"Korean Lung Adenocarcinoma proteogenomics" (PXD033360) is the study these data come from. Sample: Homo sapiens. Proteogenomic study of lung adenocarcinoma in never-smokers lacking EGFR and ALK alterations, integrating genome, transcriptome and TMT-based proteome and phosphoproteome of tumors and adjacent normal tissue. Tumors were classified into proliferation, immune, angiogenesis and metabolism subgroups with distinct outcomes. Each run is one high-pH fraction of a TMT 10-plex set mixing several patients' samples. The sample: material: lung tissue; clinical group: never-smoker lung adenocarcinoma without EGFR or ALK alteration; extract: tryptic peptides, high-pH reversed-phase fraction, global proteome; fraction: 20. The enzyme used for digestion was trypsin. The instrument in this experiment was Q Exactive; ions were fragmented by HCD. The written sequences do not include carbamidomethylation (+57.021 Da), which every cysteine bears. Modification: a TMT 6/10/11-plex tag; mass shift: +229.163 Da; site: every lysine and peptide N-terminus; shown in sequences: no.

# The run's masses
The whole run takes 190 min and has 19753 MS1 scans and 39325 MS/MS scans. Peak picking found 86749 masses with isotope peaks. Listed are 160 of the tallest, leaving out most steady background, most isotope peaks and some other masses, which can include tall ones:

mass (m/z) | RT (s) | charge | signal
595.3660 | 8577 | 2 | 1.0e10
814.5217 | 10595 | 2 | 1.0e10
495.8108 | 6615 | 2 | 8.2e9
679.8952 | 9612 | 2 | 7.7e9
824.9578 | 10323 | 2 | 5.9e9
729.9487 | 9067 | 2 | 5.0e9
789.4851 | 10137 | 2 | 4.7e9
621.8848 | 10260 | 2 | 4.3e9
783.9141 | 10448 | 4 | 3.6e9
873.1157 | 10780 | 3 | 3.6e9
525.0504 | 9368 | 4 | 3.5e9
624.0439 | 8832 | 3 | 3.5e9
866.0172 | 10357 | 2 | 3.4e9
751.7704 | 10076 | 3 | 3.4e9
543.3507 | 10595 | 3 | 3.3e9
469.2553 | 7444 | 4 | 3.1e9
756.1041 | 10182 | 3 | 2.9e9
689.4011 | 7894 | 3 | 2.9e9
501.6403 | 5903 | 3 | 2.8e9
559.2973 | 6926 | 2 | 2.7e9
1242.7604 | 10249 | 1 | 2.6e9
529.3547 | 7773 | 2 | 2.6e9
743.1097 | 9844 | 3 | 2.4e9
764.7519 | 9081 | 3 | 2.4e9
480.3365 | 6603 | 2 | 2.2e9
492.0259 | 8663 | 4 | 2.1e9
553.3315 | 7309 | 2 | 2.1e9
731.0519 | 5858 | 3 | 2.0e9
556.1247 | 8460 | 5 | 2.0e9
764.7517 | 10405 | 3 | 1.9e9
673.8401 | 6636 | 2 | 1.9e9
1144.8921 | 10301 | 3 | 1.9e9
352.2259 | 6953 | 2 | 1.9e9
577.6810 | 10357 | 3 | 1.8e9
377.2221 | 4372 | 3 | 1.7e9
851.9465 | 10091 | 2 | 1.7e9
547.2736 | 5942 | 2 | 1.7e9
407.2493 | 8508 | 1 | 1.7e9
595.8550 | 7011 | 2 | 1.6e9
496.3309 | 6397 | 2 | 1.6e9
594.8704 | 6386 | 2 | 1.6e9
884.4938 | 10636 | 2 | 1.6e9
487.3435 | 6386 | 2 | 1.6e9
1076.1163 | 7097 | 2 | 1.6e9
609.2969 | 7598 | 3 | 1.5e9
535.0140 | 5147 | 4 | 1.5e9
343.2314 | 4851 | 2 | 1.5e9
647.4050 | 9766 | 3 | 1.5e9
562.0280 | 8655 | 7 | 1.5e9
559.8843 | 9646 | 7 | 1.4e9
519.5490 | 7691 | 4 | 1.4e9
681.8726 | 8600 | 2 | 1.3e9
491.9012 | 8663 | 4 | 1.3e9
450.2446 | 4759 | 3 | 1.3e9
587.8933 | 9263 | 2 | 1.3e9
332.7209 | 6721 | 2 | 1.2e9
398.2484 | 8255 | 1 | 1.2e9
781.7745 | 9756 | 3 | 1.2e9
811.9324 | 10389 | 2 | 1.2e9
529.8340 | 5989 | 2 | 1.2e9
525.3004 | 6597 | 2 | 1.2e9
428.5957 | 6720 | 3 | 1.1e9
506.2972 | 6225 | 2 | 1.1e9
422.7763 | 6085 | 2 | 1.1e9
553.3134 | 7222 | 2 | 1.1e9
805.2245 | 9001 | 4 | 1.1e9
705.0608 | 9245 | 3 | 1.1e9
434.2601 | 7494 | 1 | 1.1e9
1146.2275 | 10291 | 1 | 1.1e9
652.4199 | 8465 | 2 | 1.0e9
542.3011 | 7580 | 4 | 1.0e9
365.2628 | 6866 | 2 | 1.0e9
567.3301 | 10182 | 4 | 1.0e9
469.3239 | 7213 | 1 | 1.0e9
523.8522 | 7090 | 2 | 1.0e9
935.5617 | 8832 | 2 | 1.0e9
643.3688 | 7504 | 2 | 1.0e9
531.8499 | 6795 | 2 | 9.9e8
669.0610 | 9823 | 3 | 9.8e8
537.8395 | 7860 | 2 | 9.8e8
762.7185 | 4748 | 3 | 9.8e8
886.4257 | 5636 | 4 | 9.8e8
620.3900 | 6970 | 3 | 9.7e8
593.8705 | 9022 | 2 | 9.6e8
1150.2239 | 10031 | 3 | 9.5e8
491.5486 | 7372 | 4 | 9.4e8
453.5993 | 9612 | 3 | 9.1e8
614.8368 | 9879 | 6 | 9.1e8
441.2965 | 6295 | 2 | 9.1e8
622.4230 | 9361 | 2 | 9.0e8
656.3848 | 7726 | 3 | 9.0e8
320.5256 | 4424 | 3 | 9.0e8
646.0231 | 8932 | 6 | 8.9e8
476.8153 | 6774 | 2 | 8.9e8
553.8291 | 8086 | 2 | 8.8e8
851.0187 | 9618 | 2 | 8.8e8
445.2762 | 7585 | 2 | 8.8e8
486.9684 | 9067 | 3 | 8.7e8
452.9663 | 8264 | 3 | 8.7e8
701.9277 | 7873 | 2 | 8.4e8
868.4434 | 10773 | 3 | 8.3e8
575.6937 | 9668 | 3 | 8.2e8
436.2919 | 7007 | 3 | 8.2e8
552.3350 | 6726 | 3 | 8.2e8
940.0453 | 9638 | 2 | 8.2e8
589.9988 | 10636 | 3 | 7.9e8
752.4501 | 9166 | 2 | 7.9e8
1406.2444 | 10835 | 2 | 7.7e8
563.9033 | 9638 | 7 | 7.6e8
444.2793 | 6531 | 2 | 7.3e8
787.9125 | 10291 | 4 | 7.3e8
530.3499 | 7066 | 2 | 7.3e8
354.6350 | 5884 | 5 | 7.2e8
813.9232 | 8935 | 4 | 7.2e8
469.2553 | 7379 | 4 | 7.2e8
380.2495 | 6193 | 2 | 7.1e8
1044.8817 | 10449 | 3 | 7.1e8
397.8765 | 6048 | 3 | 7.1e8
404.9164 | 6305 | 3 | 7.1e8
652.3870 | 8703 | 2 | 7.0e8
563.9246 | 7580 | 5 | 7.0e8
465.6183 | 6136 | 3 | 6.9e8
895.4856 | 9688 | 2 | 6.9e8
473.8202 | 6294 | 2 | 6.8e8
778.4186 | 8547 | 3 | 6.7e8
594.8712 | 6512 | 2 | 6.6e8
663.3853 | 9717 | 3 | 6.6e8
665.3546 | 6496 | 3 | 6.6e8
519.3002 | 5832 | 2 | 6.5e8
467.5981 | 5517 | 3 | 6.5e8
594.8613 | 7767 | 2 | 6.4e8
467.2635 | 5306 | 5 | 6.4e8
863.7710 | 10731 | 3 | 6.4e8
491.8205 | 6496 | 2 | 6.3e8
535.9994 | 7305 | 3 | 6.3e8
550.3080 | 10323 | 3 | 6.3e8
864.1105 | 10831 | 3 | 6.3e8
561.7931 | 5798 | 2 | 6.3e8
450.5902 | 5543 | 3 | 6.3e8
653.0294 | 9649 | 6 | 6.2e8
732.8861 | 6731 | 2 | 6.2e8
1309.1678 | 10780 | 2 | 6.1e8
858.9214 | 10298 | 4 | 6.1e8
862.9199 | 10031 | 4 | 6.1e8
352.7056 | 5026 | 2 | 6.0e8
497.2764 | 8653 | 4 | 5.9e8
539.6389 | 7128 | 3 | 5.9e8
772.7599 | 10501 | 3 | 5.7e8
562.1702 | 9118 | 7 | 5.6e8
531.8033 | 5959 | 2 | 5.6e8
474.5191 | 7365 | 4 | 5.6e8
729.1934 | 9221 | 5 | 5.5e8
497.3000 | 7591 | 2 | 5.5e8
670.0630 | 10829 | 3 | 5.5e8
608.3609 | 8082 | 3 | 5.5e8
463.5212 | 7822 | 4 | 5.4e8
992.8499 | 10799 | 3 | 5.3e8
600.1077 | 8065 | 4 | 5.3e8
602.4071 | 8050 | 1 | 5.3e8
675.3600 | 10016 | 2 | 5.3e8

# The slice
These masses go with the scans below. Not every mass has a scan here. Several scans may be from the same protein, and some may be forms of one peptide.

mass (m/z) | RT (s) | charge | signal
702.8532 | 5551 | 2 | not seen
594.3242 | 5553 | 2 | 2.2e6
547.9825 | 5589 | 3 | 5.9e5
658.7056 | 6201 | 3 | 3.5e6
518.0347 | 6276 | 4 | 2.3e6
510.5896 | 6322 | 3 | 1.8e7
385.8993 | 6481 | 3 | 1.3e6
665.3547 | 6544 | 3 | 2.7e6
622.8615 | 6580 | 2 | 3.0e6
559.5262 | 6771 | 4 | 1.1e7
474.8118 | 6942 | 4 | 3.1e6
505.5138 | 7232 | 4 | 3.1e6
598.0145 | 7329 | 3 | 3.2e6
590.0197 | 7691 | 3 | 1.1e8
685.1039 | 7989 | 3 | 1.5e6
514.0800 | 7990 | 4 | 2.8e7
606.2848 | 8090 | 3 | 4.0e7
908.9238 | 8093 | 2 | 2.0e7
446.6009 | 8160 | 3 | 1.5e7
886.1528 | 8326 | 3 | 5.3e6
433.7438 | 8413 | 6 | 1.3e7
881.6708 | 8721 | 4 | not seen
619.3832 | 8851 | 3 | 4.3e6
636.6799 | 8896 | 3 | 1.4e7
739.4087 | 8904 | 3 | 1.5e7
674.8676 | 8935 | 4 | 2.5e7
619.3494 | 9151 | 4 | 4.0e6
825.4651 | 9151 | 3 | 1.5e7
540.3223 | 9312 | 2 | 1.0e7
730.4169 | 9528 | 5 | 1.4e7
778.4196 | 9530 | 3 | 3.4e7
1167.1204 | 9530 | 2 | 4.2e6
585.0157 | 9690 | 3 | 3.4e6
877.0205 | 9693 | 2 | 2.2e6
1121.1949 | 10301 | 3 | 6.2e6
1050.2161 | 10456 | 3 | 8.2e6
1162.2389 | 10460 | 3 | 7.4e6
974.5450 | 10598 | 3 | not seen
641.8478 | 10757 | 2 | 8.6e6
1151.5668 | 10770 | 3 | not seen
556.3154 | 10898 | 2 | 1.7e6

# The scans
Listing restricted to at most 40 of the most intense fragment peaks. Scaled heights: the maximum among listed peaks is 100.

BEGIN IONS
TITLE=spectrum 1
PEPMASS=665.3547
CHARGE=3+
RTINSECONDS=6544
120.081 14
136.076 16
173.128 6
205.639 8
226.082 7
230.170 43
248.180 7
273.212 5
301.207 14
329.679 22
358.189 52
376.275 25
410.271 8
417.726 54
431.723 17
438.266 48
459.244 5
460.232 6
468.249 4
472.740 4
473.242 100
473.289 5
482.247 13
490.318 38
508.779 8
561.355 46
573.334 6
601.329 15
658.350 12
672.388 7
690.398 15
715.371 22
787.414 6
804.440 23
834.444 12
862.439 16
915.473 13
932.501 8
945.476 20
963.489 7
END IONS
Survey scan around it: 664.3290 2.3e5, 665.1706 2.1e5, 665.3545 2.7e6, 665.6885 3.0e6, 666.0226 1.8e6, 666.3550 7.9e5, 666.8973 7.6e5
Candidate sequences:
#1 AHYGGFTVQNEANK (confident, 99%)
Explained peaks:
376.275,y1
490.318,y2
561.355,y3
690.398,y4
804.440,y5
932.501,y6
301.207,b1
438.266,b2
601.329,b3
658.350,b4
329.679,b4(2+)
715.371,b5
358.189,b5(2+)
862.439,b6
431.723,b6(2+)
963.489,b7
482.247,b7(2+)
473.289,y2-17
672.388,y4-18
787.414,y5-17
915.473,y6-17
945.476,b7-18
473.242,b7-18(2+)
273.212,a1
410.271,a2
573.334,a3
834.444,a6
120.081,Imm-F
136.076,Imm-Y
230.170,intact tag

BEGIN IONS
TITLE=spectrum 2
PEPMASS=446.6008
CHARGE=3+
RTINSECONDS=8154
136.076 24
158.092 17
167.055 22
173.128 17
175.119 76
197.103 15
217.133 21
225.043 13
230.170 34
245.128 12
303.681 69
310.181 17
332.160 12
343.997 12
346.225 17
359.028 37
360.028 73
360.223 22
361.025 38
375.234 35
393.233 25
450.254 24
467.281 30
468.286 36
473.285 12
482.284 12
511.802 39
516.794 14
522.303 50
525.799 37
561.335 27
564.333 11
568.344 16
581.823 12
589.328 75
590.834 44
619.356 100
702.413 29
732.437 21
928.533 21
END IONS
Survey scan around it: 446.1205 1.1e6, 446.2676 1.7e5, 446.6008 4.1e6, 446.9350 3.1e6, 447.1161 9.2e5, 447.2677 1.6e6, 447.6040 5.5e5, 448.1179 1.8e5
Candidate sequences:
#1 YGRLPFSIR (confident, 99%)
Explained peaks:
175.119,y1
375.234,y3
522.303,y4
619.356,y5
310.181,y5(2+)
732.437,y6
473.285,y8(2+)
393.233,b1
450.254,b2
303.681,b3(2+)
360.223,b4(2+)
482.284,b6(2+)
525.799,b7(2+)
158.092,y1-17
928.533,y8-17
589.328,b3-17
702.413,b4-17
516.794,b7-18(2+)
217.133,PF-28 internal
245.128,PF internal
332.160,PFS internal
136.076,Imm-Y
230.170,intact tag

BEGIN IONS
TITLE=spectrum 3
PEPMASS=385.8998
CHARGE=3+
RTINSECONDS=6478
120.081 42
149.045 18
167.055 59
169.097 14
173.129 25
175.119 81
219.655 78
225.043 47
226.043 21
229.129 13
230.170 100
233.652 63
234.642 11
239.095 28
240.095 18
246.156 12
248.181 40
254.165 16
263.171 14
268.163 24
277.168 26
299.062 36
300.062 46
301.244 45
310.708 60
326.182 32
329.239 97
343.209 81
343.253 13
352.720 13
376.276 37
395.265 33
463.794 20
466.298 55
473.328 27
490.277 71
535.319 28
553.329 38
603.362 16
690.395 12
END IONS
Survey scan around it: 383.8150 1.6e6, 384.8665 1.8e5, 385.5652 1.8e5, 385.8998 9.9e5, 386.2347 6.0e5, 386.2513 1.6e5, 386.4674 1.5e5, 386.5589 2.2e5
Candidate sequences:
#1 VHSIFPAR (confident, 99%)
Explained peaks:
175.119,y1
246.156,y2
343.209,y3
490.277,y4
603.362,y5
690.395,y6
329.239,b1
466.298,b2
233.652,b2(2+)
553.329,b3
277.168,b3(2+)
229.129,y2-17
326.182,y3-17
535.319,b3-18
268.163,b3-18(2+)
301.244,a1
169.097,PA internal
120.081,Imm-F
230.170,intact tag

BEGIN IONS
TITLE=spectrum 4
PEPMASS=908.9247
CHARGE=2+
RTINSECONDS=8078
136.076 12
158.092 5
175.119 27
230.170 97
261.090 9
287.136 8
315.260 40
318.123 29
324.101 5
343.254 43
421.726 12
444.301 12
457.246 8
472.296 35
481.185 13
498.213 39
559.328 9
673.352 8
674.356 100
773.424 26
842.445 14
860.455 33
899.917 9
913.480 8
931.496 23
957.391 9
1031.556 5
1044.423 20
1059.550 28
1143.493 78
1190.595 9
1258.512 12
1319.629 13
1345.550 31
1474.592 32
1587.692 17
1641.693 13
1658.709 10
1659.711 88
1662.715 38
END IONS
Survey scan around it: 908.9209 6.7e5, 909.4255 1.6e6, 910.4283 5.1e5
Candidate sequences:
#1 LESDVSAQMEYCR (confident, 99%)
Explained peaks:
175.119,y1
498.213,y3
957.391,y7
1044.423,y8
1143.493,y9
1258.512,y10
1345.550,y11
1474.592,y12
343.254,b1
472.296,b2
559.328,b3
674.356,b4
773.424,b5
860.455,b6
931.496,b7
1059.550,b8
1190.595,b9
1319.629,b10
158.092,y1-17
318.123,y2-17
481.185,y3-17
842.445,b6-18
913.480,b7-18
315.260,a1
444.301,a2
1031.556,a8
899.917,prec-18(2+)
261.090,ME internal
287.136,SAQ internal
324.101,YC internal
136.076,Imm-Y
230.170,intact tag

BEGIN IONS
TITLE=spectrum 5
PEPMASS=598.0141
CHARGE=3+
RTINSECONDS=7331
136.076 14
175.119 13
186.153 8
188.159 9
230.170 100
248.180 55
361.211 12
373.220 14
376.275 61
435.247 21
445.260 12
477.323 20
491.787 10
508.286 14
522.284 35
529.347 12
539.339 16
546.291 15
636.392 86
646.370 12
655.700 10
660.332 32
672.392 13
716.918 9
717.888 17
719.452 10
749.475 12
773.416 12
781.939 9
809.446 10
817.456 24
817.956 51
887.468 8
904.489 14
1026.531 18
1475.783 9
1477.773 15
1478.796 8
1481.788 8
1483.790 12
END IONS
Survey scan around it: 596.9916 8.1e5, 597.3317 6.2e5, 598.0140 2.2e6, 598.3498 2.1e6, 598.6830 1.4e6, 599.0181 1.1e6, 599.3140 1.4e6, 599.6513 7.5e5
Candidate sequences:
#1 MGQNLNRIPYK (confident, 99%)
Explained peaks:
376.275,y1
539.339,y2
636.392,y3
749.475,y4
361.211,b1
546.291,b3
660.332,b4
773.416,b5
887.468,b6
522.284,b7(2+)
1026.531,b7-17
136.076,Imm-Y
230.170,intact tag

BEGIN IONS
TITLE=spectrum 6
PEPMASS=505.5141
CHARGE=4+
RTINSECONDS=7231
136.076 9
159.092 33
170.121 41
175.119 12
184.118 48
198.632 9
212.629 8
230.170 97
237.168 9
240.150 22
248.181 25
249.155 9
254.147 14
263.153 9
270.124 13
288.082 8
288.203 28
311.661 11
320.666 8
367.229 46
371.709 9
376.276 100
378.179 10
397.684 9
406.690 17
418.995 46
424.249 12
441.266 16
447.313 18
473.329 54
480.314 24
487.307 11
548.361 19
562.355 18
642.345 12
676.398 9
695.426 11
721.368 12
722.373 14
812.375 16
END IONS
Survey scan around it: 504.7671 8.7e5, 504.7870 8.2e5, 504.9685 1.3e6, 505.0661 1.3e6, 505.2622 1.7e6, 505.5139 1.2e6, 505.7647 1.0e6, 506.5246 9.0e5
Candidate sequences:
#1 HGTDDGVVWM[+15.9949]NWK (fairly confident, 85%)
#2 anything else (doubtful, 15%)
Explained peaks:
376.276,y1
562.355,y2
676.398,y3
367.229,b1
184.118,b1(2+)
424.249,b2
212.629,b2(2+)
263.153,b3(2+)
320.666,b4(2+)
378.179,b5(2+)
812.375,b6
406.690,b6(2+)
254.147,b3-18(2+)
311.661,b4-18(2+)
397.684,b6-18(2+)
288.082,DDG internal
159.092,Imm-W
230.170,intact tag

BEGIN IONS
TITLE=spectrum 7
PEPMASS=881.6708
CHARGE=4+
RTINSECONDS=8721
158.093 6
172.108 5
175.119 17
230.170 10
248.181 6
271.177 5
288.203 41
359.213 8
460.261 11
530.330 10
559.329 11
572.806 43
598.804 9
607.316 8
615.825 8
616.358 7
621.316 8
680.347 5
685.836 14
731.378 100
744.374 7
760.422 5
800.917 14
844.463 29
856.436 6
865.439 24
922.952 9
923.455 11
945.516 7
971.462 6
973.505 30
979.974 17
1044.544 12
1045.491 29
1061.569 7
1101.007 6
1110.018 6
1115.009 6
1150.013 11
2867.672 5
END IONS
Candidate sequences:
#1 ETVGDLEAM[+15.9949]NEMNDELQENARETELELR (fairly confident, 90%)
Explained peaks:
175.119,y1
288.203,y2
530.330,y4
760.422,y6
615.825,y10(2+)
680.347,y11(2+)
744.374,y12(2+)
800.917,y13(2+)
865.439,y14(2+)
922.952,y15(2+)
979.974,y16(2+)
1045.491,y17(2+)
1110.018,y18(2+)
359.213,b1
460.261,b2
559.329,b3
731.378,b5
844.463,b6
973.505,b7
1044.544,b8
158.093,y1-17
271.177,y2-17
607.316,y10-17(2+)
856.436,y14-18(2+)
971.462,y16-17(2+)
1101.007,y18-18(2+)
945.516,a7
230.170,intact tag
923.455,y15(2+) isotope

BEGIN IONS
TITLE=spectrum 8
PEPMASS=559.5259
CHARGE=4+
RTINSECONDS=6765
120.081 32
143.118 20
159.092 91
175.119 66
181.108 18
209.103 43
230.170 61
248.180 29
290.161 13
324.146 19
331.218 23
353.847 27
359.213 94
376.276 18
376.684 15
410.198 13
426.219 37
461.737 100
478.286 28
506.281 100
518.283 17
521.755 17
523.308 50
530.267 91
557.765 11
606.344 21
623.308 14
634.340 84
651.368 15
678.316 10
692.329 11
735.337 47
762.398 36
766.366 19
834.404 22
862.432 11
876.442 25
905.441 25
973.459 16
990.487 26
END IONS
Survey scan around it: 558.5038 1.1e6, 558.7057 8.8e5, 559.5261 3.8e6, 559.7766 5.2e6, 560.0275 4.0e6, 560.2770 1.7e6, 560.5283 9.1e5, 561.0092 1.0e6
Candidate sequences:
#1 EFQQNNWHAVGCGFRR (confident, 99%)
Explained peaks:
175.119,y1
331.218,y2
478.286,y3
376.684,y6(2+)
426.219,y7(2+)
461.737,y8(2+)
530.267,y9(2+)
353.847,y9(3+)
623.308,y10(2+)
359.213,b1
506.281,b2
634.340,b3
762.398,b4
876.442,b5
990.487,b6
518.283,y4-17
678.316,y5-17
735.337,y6-17
834.404,y7-17
905.441,y8-17
521.755,y9-17(2+)
973.459,b6-17
606.344,a3
181.108,HA-28 internal
209.103,HA internal
324.146,WH internal
120.081,Imm-F
159.092,Imm-W
230.170,intact tag

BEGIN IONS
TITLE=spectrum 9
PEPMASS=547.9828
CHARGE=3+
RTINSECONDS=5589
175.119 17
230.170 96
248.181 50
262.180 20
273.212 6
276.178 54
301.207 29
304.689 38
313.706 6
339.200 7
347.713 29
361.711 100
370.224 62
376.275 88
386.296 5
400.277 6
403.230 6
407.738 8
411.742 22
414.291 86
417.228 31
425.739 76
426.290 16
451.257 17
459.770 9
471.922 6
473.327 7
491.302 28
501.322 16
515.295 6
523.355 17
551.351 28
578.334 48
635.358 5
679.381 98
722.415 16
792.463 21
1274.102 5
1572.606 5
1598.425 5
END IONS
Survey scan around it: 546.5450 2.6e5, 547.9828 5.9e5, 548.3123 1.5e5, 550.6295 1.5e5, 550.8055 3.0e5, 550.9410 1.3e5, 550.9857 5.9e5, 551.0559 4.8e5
Candidate sequences:
#1 ALHGNQITSDK (confident, 99%)
Explained peaks:
376.275,y1
491.302,y2
578.334,y3
679.381,y4
792.463,y5
301.207,b1
414.291,b2
551.351,b3
276.178,b3(2+)
304.689,b4(2+)
722.415,b5
361.711,b5(2+)
425.739,b6(2+)
417.228,b6-17(2+)
273.212,a1
386.296,a2
523.355,a3
230.170,intact tag

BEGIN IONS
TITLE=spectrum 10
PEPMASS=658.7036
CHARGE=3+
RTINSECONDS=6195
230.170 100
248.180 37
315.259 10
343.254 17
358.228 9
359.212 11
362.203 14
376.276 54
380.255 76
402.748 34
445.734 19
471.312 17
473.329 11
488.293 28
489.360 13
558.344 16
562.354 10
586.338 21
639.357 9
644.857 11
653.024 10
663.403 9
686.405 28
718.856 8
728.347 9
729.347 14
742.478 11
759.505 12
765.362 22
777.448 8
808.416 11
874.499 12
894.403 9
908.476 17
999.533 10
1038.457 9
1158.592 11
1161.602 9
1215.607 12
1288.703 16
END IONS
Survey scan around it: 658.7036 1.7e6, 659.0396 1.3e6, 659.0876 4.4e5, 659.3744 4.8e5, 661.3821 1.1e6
Candidate sequences:
#1 LQSQPTDTDGGRLK (confident, 99%)
Explained peaks:
376.276,y1
489.360,y2
759.505,y5
380.255,y5(2+)
488.293,y7(2+)
1288.703,y10
644.857,y10(2+)
343.254,b1
471.312,b2
558.344,b3
686.405,b4
999.533,b7
1215.607,b9
742.478,y5-17
315.259,a1
653.024,prec-17(3+)
230.170,intact tag

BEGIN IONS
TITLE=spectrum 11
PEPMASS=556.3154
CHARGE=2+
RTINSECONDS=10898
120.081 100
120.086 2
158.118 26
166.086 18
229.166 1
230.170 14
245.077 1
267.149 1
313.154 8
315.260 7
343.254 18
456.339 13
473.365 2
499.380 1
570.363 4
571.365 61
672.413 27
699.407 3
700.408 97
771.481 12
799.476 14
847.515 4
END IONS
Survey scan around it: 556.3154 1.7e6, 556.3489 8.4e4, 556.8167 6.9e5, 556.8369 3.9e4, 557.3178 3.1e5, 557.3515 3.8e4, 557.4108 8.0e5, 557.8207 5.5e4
Candidate sequences:
#1 LLDEVFF (confident, 99%)
Explained peaks:
166.086,y1
313.154,y2
343.254,b1
456.339,b2
571.365,b3
700.408,b4
799.476,b5
315.260,a1
672.413,a4
771.481,a5
245.077,DE internal
120.081,Imm-F
230.170,intact tag

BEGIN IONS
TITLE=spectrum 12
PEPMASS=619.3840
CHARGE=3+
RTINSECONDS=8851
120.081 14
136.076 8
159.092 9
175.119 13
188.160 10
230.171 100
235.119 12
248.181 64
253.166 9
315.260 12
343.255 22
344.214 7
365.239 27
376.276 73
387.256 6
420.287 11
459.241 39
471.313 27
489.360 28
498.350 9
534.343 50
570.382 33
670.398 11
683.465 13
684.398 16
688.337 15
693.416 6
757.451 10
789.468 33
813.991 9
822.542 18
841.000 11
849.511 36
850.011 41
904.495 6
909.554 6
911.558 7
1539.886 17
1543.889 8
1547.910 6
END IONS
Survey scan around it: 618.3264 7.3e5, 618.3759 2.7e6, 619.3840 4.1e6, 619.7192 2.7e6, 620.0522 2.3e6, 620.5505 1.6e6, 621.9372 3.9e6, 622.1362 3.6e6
Candidate sequences:
#1 LQVLRLDGNEIK (confident, 99%)
Explained peaks:
376.276,y1
489.360,y2
789.468,y5
904.495,y6
693.416,y10(2+)
757.451,y11(2+)
343.255,b1
471.313,b2
570.382,b3
683.465,b4
420.287,b5(2+)
534.343,b7(2+)
684.398,b10(2+)
822.542,b5-17
315.260,a1
230.171,intact tag

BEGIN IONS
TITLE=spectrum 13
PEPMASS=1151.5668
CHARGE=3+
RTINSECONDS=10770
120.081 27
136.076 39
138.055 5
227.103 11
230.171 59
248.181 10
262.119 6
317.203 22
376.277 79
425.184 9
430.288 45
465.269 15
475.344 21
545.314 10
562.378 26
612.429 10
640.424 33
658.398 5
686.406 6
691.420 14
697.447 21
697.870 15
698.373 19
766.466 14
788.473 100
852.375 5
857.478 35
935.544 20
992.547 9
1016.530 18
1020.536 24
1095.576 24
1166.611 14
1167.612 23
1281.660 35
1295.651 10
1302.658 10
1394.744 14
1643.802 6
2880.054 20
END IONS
Candidate sequences:
#1 SLPIGCYFNIYGFGSSYEACFPESVK via the M+2 peak (confident, 99%)
Explained peaks:
376.277,y1
475.344,y2
562.378,y3
691.420,y4
788.473,y5
935.544,y6
1095.576,y7
1166.611,y8
1295.651,y9
317.203,b1
430.288,b2
640.424,b4
697.447,b5
857.478,b6
1020.536,b7
1167.612,b8
1281.660,b9
1394.744,b10
612.429,a4
992.547,a7
227.103,PE internal
262.119,FN internal
425.184,YFN internal
120.081,Imm-F
136.076,Imm-Y
230.171,intact tag

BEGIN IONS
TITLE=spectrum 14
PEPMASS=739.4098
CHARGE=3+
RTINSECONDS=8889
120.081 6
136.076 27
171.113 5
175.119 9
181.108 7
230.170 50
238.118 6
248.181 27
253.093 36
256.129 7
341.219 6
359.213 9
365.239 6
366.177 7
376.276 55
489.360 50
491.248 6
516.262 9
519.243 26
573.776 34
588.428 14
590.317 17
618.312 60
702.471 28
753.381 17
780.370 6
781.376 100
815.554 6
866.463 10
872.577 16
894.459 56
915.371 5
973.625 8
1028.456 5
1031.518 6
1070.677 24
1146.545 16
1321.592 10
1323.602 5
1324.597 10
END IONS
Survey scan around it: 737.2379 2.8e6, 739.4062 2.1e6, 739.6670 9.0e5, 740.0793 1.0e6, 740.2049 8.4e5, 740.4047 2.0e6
Candidate sequences:
#1 ECVYIHDPTGLNVLK (confident, 99%)
Explained peaks:
376.276,y1
489.360,y2
588.428,y3
702.471,y4
815.554,y5
872.577,y6
973.625,y7
1070.677,y8
359.213,b1
519.243,b2
618.312,b3
781.376,b4
894.459,b5
1031.518,b6
516.262,b6(2+)
1146.545,b7
573.776,b7(2+)
491.248,a2
590.317,a3
753.381,a4
866.463,a5
171.113,GL internal
238.118,PTG-18 internal
253.093,HD internal
256.129,PTG internal
366.177,IHD internal
136.076,Imm-Y
230.170,intact tag

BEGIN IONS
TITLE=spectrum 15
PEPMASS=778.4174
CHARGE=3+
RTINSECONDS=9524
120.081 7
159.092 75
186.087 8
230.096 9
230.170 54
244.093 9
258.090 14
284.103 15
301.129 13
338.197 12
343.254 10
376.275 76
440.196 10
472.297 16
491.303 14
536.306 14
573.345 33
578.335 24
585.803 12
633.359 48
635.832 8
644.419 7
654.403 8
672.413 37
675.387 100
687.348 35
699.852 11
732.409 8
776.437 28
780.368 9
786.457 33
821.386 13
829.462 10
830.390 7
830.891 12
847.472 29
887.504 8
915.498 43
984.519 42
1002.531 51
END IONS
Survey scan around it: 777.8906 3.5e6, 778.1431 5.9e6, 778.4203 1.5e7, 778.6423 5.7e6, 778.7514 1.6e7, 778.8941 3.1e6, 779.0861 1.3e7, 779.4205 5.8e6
Candidate sequences:
#1 IETVNESWNALATPSDK (confident, 99%)
Explained peaks:
376.275,y1
491.303,y2
578.335,y3
675.387,y4
338.197,y4(2+)
776.437,y5
847.472,y6
343.254,b1
472.297,b2
573.345,b3
672.413,b4
786.457,b5
915.498,b6
1002.531,b7
829.462,y6-18
654.403,b4-18
984.519,b7-18
644.419,a4
887.504,a6
186.087,NA internal
244.093,NE internal
301.129,WN internal
159.092,Imm-W
230.170,intact tag

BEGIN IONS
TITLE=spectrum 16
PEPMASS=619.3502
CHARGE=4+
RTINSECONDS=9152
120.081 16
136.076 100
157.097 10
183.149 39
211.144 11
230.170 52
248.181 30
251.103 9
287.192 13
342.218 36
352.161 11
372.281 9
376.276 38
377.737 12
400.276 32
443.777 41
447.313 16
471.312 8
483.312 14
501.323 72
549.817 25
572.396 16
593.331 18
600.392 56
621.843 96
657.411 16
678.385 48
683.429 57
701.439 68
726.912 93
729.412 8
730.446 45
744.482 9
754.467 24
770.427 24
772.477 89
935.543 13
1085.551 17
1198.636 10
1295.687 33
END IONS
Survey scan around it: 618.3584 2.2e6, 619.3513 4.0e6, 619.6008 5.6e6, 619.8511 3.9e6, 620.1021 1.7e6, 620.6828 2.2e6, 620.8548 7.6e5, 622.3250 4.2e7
Candidate sequences:
#1 GITVTAYSPLGSPDRPWAK (confident, 99%)
Explained peaks:
376.276,y1
447.313,y2
730.446,y4
443.777,y5(2+)
549.817,y7(2+)
593.331,y8(2+)
621.843,y9(2+)
678.385,y10(2+)
726.912,y11(2+)
770.427,y12(2+)
287.192,b1
400.276,b2
501.323,b3
600.392,b4
701.439,b5
772.477,b6
935.543,b7
483.312,b3-18
683.429,b5-18
754.467,b6-18
372.281,a2
572.396,a4
744.482,a6
183.149,PL-28 internal
211.144,PL internal
251.103,YS internal
136.076,Imm-Y
230.170,intact tag

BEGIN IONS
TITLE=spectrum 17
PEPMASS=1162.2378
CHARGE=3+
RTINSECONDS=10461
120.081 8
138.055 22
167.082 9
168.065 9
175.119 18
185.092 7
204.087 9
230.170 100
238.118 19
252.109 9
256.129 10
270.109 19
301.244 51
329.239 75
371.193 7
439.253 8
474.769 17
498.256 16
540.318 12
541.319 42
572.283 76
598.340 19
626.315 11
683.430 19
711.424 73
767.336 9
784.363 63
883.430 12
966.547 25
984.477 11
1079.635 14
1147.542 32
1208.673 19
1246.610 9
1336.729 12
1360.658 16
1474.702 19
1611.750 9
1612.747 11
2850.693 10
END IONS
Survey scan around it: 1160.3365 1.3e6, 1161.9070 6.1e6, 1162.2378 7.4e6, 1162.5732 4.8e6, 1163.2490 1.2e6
Candidate sequences:
#1 VPDGLPSALEQLYMEHNNVYTVPDSYFR via the M+1 peak (fairly confident, 95%)
Explained peaks:
175.119,y1
572.283,y4
784.363,y6
883.430,y7
984.477,y8
1147.542,y9
1246.610,y10
1360.658,y11
1474.702,y12
1611.750,y13
329.239,b1
541.319,b3
598.340,b4
711.424,b5
966.547,b8
1079.635,b9
1208.673,b10
1336.729,b11
767.336,y6-17
301.244,a1
683.430,a5
167.082,PS-18 internal
185.092,PS internal
238.118,PSA-18 internal
252.109,HN internal
256.129,PSA internal
270.109,PDG internal
371.193,LEQ internal
498.256,PSALE internal
626.315,PSALEQ internal
120.081,Imm-F
230.170,intact tag
1612.747,y13 isotope

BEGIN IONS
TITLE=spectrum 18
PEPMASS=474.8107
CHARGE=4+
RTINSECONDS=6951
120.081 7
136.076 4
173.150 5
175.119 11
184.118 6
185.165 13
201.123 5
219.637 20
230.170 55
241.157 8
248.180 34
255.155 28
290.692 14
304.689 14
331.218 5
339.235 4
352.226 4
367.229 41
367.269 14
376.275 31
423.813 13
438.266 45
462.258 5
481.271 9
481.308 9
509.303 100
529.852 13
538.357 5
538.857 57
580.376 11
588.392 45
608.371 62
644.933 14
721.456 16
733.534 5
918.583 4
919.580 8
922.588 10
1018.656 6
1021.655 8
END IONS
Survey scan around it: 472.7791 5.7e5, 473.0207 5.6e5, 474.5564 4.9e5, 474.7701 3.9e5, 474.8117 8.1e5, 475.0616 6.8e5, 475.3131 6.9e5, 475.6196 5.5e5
Candidate sequences:
#1 HAAVLVETIKK (confident, 99%)
Explained peaks:
376.275,y1
733.534,y2
367.269,y2(2+)
423.813,y3(2+)
538.857,y5(2+)
588.392,y6(2+)
644.933,y7(2+)
367.229,b1
184.118,b1(2+)
438.266,b2
219.637,b2(2+)
509.303,b3
255.155,b3(2+)
608.371,b4
304.689,b4(2+)
721.456,b5
529.852,y5-18(2+)
352.226,b5-18(2+)
339.235,a1
481.308,a3
580.376,a4
230.170,intact tag

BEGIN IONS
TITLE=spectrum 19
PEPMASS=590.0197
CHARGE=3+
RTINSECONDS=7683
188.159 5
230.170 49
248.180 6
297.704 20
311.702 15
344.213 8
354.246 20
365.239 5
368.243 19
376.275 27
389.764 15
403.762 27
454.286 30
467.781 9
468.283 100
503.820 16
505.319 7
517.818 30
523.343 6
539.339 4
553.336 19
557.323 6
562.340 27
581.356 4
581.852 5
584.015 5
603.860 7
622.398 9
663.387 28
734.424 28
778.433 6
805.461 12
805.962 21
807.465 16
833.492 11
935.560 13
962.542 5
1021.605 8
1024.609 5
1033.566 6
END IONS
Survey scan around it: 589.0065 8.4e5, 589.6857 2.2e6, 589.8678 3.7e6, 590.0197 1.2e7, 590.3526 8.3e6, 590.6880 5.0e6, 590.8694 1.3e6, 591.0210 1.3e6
Candidate sequences:
#1 HMKIHTGEK (doubtful, 35%)
#2 HKMIHTGEK (doubtful, 25%)
#3 anything else (tentative, 40%)
The fragments do not clearly separate these candidates.
Explained peaks for the leading candidate:
376.275,y1
505.319,y2
562.340,y3
663.387,y4
553.336,b5(2+)
603.860,b6(2+)
584.015,prec-18(3+)
230.170,intact tag

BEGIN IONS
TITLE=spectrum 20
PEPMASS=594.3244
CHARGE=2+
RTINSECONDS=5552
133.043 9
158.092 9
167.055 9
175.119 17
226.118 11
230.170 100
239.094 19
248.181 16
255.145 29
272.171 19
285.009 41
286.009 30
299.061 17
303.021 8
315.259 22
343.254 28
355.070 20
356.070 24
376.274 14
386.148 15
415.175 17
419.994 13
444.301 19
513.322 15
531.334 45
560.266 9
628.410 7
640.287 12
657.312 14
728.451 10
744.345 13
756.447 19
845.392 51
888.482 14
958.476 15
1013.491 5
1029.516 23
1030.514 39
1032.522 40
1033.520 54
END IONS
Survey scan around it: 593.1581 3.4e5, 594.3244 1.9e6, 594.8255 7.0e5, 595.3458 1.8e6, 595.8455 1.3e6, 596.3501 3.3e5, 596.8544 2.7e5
Candidate sequences:
#1 ITSPQCPR (confident, 99%)
Explained peaks:
175.119,y1
272.171,y2
560.266,y4
657.312,y5
744.345,y6
845.392,y7
343.254,b1
444.301,b2
531.334,b3
756.447,b5
158.092,y1-17
255.145,y2-17
415.175,y3-17
640.287,y5-17
513.322,b3-18
315.259,a1
728.451,a5
386.148,PQC internal
133.043,Imm-C(cam)
230.170,intact tag

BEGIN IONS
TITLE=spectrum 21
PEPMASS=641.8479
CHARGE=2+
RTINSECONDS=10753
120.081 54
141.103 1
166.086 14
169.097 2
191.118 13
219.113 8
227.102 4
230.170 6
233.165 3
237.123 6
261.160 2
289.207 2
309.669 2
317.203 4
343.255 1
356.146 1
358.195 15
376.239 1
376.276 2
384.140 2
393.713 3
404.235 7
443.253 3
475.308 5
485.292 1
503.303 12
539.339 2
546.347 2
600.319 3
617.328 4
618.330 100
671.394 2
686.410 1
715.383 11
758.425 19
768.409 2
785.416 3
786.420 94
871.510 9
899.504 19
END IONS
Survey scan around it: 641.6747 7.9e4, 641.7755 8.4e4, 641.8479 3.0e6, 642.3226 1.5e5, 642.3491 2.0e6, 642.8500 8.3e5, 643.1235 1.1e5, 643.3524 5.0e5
Candidate sequences:
#1 SSVDPAIFAF (confident, 99%)
Explained peaks:
166.086,y1
237.123,y2
317.203,b1
404.235,b2
503.303,b3
618.330,b4
715.383,b5
786.420,b6
899.504,b7
219.113,y2-18
485.292,b3-18
600.319,b4-18
768.409,b6-18
289.207,a1
376.239,a2
475.308,a3
758.425,a6
871.510,a7
141.103,PA-28 internal
169.097,PA internal
233.165,IF-28 internal
261.160,IF internal
120.081,Imm-F
230.170,intact tag

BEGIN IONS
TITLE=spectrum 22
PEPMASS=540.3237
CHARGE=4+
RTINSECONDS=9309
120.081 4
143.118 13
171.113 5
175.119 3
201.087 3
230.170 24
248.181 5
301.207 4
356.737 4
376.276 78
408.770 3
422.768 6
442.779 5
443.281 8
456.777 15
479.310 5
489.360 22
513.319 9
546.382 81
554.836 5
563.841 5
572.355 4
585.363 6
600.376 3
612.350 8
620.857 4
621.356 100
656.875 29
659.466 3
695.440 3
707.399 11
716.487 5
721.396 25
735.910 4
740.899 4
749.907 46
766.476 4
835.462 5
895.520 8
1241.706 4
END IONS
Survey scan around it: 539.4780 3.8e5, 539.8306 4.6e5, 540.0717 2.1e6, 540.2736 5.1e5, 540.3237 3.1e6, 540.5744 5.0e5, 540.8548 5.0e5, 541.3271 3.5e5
Candidate sequences:
#1 AAALRAEITDAEGLGLK via the M+1 peak (confident, 99%)
Explained peaks:
376.276,y1
489.360,y2
546.382,y3
659.466,y4
716.487,y5
301.207,b1
443.281,b3
356.737,b5(2+)
456.777,b7(2+)
513.319,b8(2+)
563.841,b9(2+)
1241.706,b10
621.356,b10(2+)
656.875,b11(2+)
721.396,b12(2+)
749.907,b13(2+)
695.440,b5-17
766.476,b6-17
895.520,b7-17
554.836,b9-18(2+)
612.350,b10-18(2+)
740.899,b13-18(2+)
143.118,GL-28 internal
171.113,GL internal
201.087,AE internal
230.170,intact tag

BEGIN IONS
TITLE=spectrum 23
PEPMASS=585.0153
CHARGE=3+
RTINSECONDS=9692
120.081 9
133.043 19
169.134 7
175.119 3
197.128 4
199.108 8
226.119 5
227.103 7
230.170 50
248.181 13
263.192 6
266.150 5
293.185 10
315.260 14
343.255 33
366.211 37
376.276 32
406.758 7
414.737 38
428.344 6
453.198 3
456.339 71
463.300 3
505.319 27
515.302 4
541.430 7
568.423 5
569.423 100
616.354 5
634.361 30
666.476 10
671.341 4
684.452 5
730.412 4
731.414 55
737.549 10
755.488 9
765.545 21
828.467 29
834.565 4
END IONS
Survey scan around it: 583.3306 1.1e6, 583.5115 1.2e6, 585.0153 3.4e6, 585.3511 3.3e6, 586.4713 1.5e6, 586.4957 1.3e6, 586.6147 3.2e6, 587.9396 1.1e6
Candidate sequences:
#1 LLLPVCPPEEK (confident, 99%)
Explained peaks:
376.276,y1
505.319,y2
634.361,y3
731.414,y4
366.211,y4(2+)
828.467,y5
414.737,y5(2+)
343.255,b1
456.339,b2
569.423,b3
666.476,b4
765.545,b5
616.354,y3-18
315.260,a1
428.344,a2
541.430,a3
737.549,a5
169.134,PV-28 internal
197.128,PV internal
199.108,PE-28 internal
227.103,PE internal
453.198,PPEE internal
133.043,Imm-C(cam)
230.170,intact tag

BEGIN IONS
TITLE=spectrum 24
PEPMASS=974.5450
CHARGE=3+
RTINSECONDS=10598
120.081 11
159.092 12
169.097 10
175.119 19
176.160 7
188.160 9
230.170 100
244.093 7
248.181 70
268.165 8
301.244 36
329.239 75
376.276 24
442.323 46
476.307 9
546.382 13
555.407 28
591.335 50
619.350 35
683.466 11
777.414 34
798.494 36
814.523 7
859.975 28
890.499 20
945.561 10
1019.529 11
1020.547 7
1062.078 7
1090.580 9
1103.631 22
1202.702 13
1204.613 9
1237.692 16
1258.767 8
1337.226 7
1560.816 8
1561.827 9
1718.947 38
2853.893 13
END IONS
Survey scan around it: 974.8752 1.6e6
Candidate sequences:
#1 VILQDFTGVPAVVDFAAMRDAVK via the M+1 peak (fairly confident, 90%)
Explained peaks:
376.276,y1
546.382,y3
1237.692,y9
619.350,y9(2+)
1718.947,y14
859.975,y14(2+)
1062.078,y18(2+)
329.239,b1
442.323,b2
555.407,b3
683.466,b4
798.494,b5
945.561,b6
1103.631,b8
1202.702,b9
301.244,a1
169.097,PA internal
244.093,QD internal
268.165,VPA internal
120.081,Imm-F
230.170,intact tag

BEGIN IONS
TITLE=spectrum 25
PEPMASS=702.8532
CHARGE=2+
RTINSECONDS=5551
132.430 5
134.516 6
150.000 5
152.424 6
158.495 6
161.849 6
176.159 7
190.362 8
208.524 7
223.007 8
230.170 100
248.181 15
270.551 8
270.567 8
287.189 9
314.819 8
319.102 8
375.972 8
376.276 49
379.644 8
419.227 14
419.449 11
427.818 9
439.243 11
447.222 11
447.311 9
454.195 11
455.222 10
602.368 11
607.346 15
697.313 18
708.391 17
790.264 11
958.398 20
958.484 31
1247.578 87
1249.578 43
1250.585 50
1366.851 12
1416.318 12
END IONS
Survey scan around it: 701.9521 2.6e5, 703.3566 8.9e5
Candidate sequences:
#1 GCSYTCAK (confident, 99%)
Explained peaks:
376.276,y1
447.311,y2
607.346,y3
708.391,y4
958.484,y6
287.189,b1
447.222,b2
697.313,b4
958.398,b6
419.227,a2
230.170,intact tag

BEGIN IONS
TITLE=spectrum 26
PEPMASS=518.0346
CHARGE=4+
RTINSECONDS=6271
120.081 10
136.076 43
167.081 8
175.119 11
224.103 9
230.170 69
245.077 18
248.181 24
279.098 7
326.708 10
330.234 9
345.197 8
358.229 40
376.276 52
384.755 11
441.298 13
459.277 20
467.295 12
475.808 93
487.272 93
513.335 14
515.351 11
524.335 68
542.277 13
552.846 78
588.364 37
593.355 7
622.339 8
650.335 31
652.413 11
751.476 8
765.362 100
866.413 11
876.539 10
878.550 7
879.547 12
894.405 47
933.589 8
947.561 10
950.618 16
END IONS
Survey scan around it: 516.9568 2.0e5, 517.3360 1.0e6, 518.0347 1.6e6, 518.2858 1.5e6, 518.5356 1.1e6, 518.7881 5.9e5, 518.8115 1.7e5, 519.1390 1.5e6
Candidate sequences:
#1 QEYDEAGPS[-18.0106]IVHRK (fairly confident, 85%)
#2 anything else (doubtful, 15%)
Explained peaks:
376.276,y1
384.755,y4(2+)
441.298,y5(2+)
950.618,y6
475.808,y6(2+)
524.335,y7(2+)
552.846,y8(2+)
588.364,y9(2+)
358.229,b1
487.272,b2
650.335,b3
765.362,b4
894.405,b5
515.351,y2-17
652.413,y3-17
326.708,y3-17(2+)
751.476,y4-17
933.589,y6-17
467.295,y6-17(2+)
330.234,a1
459.277,a2
622.339,a3
866.413,a5
167.081,PS[-18.0106] internal
224.103,GPS[-18.0106] internal
245.077,DE internal
279.098,YD internal
136.076,Imm-Y
230.170,intact tag

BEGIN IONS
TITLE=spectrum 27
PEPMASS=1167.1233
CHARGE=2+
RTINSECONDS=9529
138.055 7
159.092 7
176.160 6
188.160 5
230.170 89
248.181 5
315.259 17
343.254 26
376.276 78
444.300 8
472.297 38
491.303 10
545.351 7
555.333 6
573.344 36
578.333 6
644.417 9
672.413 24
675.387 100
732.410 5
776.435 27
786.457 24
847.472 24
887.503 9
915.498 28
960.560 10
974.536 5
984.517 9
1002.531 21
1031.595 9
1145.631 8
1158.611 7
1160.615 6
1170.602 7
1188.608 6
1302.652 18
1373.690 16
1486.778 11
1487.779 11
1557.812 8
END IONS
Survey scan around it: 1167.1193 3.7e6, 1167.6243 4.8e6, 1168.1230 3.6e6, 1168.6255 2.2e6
Same neutral mass as scan 15, at another charge and at about the same time. Shared peaks include that scan's b6, b7, y1, y2, y3, y4, y5 and y6.
Candidate sequences:
#1 IETVNESWNALATPSDK (confident, 99%)
Explained peaks:
376.276,y1
491.303,y2
578.333,y3
675.387,y4
776.435,y5
847.472,y6
960.560,y7
1031.595,y8
1145.631,y9
343.254,b1
472.297,b2
573.344,b3
672.413,b4
786.457,b5
915.498,b6
1002.531,b7
1188.608,b8
1302.652,b9
1373.690,b10
1486.778,b11
1557.812,b12
555.333,b3-18
984.517,b7-18
1170.602,b8-18
315.259,a1
444.300,a2
545.351,a3
644.417,a4
887.503,a6
974.536,a7
1160.615,a8
1158.611,prec-17(2+)
159.092,Imm-W
230.170,intact tag
1487.779,b11 isotope

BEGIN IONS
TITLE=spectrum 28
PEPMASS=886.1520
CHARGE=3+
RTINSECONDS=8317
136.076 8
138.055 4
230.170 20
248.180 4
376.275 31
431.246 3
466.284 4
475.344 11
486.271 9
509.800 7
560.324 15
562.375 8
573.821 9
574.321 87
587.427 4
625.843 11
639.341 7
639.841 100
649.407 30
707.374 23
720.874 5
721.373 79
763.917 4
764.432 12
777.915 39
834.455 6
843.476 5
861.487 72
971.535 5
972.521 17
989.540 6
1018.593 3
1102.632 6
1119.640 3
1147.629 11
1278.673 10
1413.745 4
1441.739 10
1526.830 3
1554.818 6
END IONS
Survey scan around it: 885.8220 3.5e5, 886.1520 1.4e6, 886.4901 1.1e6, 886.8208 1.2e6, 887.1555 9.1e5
Candidate sequences:
#1 KGGETSEMYLIQPDSSVK (confident, 99%)
Explained peaks:
376.275,y1
475.344,y2
562.375,y3
649.407,y4
764.432,y5
861.487,y6
431.246,y6(2+)
989.540,y7
1102.632,y8
587.427,b1
466.284,b5(2+)
1018.593,b6
509.800,b6(2+)
1147.629,b7
574.321,b7(2+)
1278.673,b8
639.841,b8(2+)
1441.739,b9
721.373,b9(2+)
1554.818,b10
777.915,b10(2+)
834.455,b11(2+)
843.476,y6-18
971.535,y7-18
972.521,y7-17
486.271,y7-18(2+)
1119.640,a7
1413.745,a9
1526.830,a10
136.076,Imm-Y
230.170,intact tag

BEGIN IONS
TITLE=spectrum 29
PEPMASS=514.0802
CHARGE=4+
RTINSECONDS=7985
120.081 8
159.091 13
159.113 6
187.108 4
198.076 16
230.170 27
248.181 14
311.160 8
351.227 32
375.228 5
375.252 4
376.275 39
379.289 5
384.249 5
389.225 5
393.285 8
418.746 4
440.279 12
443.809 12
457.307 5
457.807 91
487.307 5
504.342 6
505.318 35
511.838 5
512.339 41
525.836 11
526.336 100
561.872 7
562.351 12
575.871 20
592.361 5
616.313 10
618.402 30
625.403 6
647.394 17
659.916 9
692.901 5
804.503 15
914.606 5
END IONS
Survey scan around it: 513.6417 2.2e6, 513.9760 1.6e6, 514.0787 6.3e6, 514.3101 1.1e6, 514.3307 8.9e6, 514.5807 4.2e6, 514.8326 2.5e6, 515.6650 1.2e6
Candidate sequences:
#1 VKVEHVVSVLEK (confident, 99%)
Explained peaks:
376.275,y1
505.318,y2
618.402,y3
804.503,y5
393.285,b3(2+)
914.606,b4
457.807,b4(2+)
526.336,b5(2+)
351.227,b5(3+)
575.871,b6(2+)
384.249,b6(3+)
625.403,b7(2+)
487.307,y2-18
659.916,b8-18(2+)
159.113,VS-28 internal
187.108,VS internal
230.170,intact tag

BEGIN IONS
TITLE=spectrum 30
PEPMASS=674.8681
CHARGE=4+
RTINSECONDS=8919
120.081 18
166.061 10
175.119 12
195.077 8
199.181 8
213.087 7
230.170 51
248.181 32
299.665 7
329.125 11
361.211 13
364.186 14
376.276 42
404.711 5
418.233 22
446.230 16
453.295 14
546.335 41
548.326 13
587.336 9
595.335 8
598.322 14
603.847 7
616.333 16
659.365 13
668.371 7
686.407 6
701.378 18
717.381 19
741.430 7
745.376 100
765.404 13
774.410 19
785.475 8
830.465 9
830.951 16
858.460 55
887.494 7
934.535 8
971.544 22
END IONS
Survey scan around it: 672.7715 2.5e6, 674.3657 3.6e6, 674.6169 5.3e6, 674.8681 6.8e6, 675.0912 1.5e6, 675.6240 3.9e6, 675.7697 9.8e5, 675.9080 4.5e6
Candidate sequences:
#1 MGPTELLIEM[+15.9949]EDWKGDK via the M+1 peak (fairly confident, 90%)
Explained peaks:
376.276,y1
548.326,y3
453.295,y4(2+)
546.335,y5(2+)
603.847,y6(2+)
668.371,y7(2+)
361.211,b1
418.233,b2
616.333,b4
745.376,b5
858.460,b6
971.544,b7
595.335,y6-17(2+)
659.365,y7-18(2+)
598.322,b4-18
717.381,a5
830.465,a6
230.170,intact tag

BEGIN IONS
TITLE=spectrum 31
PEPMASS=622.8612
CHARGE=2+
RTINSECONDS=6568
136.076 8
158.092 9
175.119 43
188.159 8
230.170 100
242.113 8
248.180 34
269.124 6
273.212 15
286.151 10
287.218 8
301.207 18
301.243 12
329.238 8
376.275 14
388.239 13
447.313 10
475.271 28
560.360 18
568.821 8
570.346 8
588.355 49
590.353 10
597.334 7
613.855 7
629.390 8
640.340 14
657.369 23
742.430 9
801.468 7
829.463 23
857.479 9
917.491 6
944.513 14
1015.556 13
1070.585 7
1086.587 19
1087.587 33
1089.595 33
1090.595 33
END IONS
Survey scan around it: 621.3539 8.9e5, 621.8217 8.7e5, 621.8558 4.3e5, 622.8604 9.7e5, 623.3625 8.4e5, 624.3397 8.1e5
Candidate sequences:
#1 ASSLPGSLQR (confident, 99%)
Explained peaks:
175.119,y1
657.369,y6
857.479,y8
944.513,y9
301.207,b1
388.239,b2
475.271,b3
588.355,b4
742.430,b6
829.463,b7
158.092,y1-17
286.151,y2-17
640.340,y6-17
570.346,b4-18
273.212,a1
560.360,a4
801.468,a7
613.855,prec-18(2+)
242.113,PGS internal
230.170,intact tag

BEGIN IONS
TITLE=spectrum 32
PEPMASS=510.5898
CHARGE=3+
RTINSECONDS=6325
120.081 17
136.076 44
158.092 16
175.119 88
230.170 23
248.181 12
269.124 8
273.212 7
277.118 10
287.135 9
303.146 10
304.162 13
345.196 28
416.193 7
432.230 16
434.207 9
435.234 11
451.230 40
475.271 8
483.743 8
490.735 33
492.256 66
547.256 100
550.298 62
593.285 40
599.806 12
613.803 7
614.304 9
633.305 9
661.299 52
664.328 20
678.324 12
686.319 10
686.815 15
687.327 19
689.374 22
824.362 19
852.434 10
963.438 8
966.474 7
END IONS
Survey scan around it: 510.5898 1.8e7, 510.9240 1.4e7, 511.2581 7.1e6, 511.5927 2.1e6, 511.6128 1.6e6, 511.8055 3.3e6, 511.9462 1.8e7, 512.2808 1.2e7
Candidate sequences:
#1 DSDNYRVFER (confident, 99%)
Explained peaks:
175.119,y1
304.162,y2
451.230,y3
550.298,y4
435.234,y6(2+)
492.256,y7(2+)
593.285,y9(2+)
345.196,b1
432.230,b2
547.256,b3
661.299,b4
824.362,b5
490.735,b6(2+)
613.803,b8(2+)
678.324,b9(2+)
158.092,y1-17
287.135,y2-17
434.207,y3-17
689.374,y5-17
852.434,y6-17
966.474,y7-17
483.743,y7-17(2+)
963.438,b6-17
633.305,a4
277.118,FE internal
120.081,Imm-F
136.076,Imm-Y
230.170,intact tag
614.304,b8(2+) isotope

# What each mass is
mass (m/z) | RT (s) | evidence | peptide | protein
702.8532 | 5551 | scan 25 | GCSYTCAK | STAB1
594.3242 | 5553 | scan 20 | ITSPQCPR | STAB1
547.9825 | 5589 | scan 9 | ALHGNQITSDK | FMOD
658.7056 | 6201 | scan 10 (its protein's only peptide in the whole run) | LQSQPTDTDGGRLK | WDR44 (rests on one peptide)
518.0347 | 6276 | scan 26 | QEYDEAGPS[-18.0106]IVHRK | ACTC1 (or a close relative)
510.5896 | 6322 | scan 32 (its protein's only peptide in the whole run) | DSDNYRVFER | ERP44 (rests on one peptide)
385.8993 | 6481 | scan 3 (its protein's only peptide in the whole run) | VHSIFPAR | PLXNB1 (rests on one peptide)
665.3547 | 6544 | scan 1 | AHYGGFTVQNEANK | FGB
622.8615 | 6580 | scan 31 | ASSLPGSLQR | CLASP2
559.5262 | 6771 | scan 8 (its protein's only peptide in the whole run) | EFQQNNWHAVGCGFRR | MAT2B (rests on one peptide)
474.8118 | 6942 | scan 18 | HAAVLVETIKK | CLASP2
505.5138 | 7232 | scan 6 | HGTDDGVVWM[+15.9949]NWK | FGB
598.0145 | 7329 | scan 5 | MGQNLNRIPYK | ILK
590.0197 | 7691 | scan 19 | HMKIHTGEK (only a guess) | -
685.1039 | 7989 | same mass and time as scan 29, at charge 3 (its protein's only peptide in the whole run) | VKVEHVVSVLEK | UGGT1 (rests on one peptide)
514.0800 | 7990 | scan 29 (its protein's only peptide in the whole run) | VKVEHVVSVLEK | UGGT1 (rests on one peptide)
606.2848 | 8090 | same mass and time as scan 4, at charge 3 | LESDVSAQMEYCR | FGB
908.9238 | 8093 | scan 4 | LESDVSAQMEYCR | FGB
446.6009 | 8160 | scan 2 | YGRLPFSIR | ACO1
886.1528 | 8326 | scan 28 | KGGETSEMYLIQPDSSVK | FGB
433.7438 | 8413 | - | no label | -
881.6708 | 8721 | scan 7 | ETVGDLEAM[+15.9949]NEMNDELQENARETELELR | DCTN1
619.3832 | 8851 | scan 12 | LQVLRLDGNEIK | FMOD
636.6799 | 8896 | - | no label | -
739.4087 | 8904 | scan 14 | ECVYIHDPTGLNVLK | STAB1
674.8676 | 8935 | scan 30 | MGPTELLIEM[+15.9949]EDWKGDK via the M+1 peak | FGB
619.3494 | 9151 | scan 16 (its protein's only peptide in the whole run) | GITVTAYSPLGSPDRPWAK | AKR1B10 (or a close relative) (rests on one peptide)
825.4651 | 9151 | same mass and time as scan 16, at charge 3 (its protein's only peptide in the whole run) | GITVTAYSPLGSPDRPWAK | AKR1B10 (or a close relative) (rests on one peptide)
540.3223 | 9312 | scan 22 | AAALRAEITDAEGLGLK via the M+1 peak | DCTN1
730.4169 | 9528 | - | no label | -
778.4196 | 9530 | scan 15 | IETVNESWNALATPSDK | ACO1
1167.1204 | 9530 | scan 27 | IETVNESWNALATPSDK | ACO1
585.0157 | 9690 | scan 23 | LLLPVCPPEEK | GSTA1
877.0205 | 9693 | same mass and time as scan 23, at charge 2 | LLLPVCPPEEK | GSTA1
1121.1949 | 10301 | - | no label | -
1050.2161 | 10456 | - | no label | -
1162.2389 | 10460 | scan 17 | VPDGLPSALEQLYMEHNNVYTVPDSYFR via the M+1 peak | FMOD
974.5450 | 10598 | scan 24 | VILQDFTGVPAVVDFAAMRDAVK via the M+1 peak | ACO1
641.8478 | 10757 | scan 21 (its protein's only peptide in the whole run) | SSVDPAIFAF | VWA5A (rests on one peptide)
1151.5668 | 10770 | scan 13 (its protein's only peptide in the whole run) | SLPIGCYFNIYGFGSSYEACFPESVK via the M+2 peak | VWA5A (rests on one peptide)
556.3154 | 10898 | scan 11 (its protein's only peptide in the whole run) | LLDEVFF | PSMA4 (or a close relative) (rests on one peptide)

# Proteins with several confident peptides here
- Scans 1, 4, 6, 28 and 30: 5 peptides of Fibrinogen beta chain (FGB, P02675). These scans cover residues 212-224, 247-264, 335-351, 354-367 and 459-471 of its 491 residues.
- Scans 2, 15, 24 and 27: 3 peptides of Cytoplasmic aconitate hydratase (ACO1, P21399). These scans cover residues 32-40, 83-105 and 616-632 of its 889 residues.
- Scans 7 and 22: 2 peptides of Dynactin subunit 1 (DCTN1, Q14203). These scans cover residues 459-486 and 928-944 of its 1278 residues.
- Scans 9, 12 and 17: 3 peptides of Fibromodulin (FMOD, Q06828). These scans cover residues 135-145, 238-265 and 345-356 of its 376 residues.
- Scans 13 and 21: 2 peptides of von Willebrand factor A domain-containing protein 5A (VWA5A, O00534). These scans cover residues 319-344 and 777-786 of its 786 residues.
- Scans 14, 20 and 25: 3 peptides of Stabilin-1 (STAB1, Q9NY15). These scans cover residues 690-704, 1306-1313 and 1415-1422 of its 2570 residues.
- Scans 18 and 31: 2 peptides of CLIP-associating protein 2 (CLASP2, O75122). These scans cover residues 251-261 and 358-367 of its 1294 residues.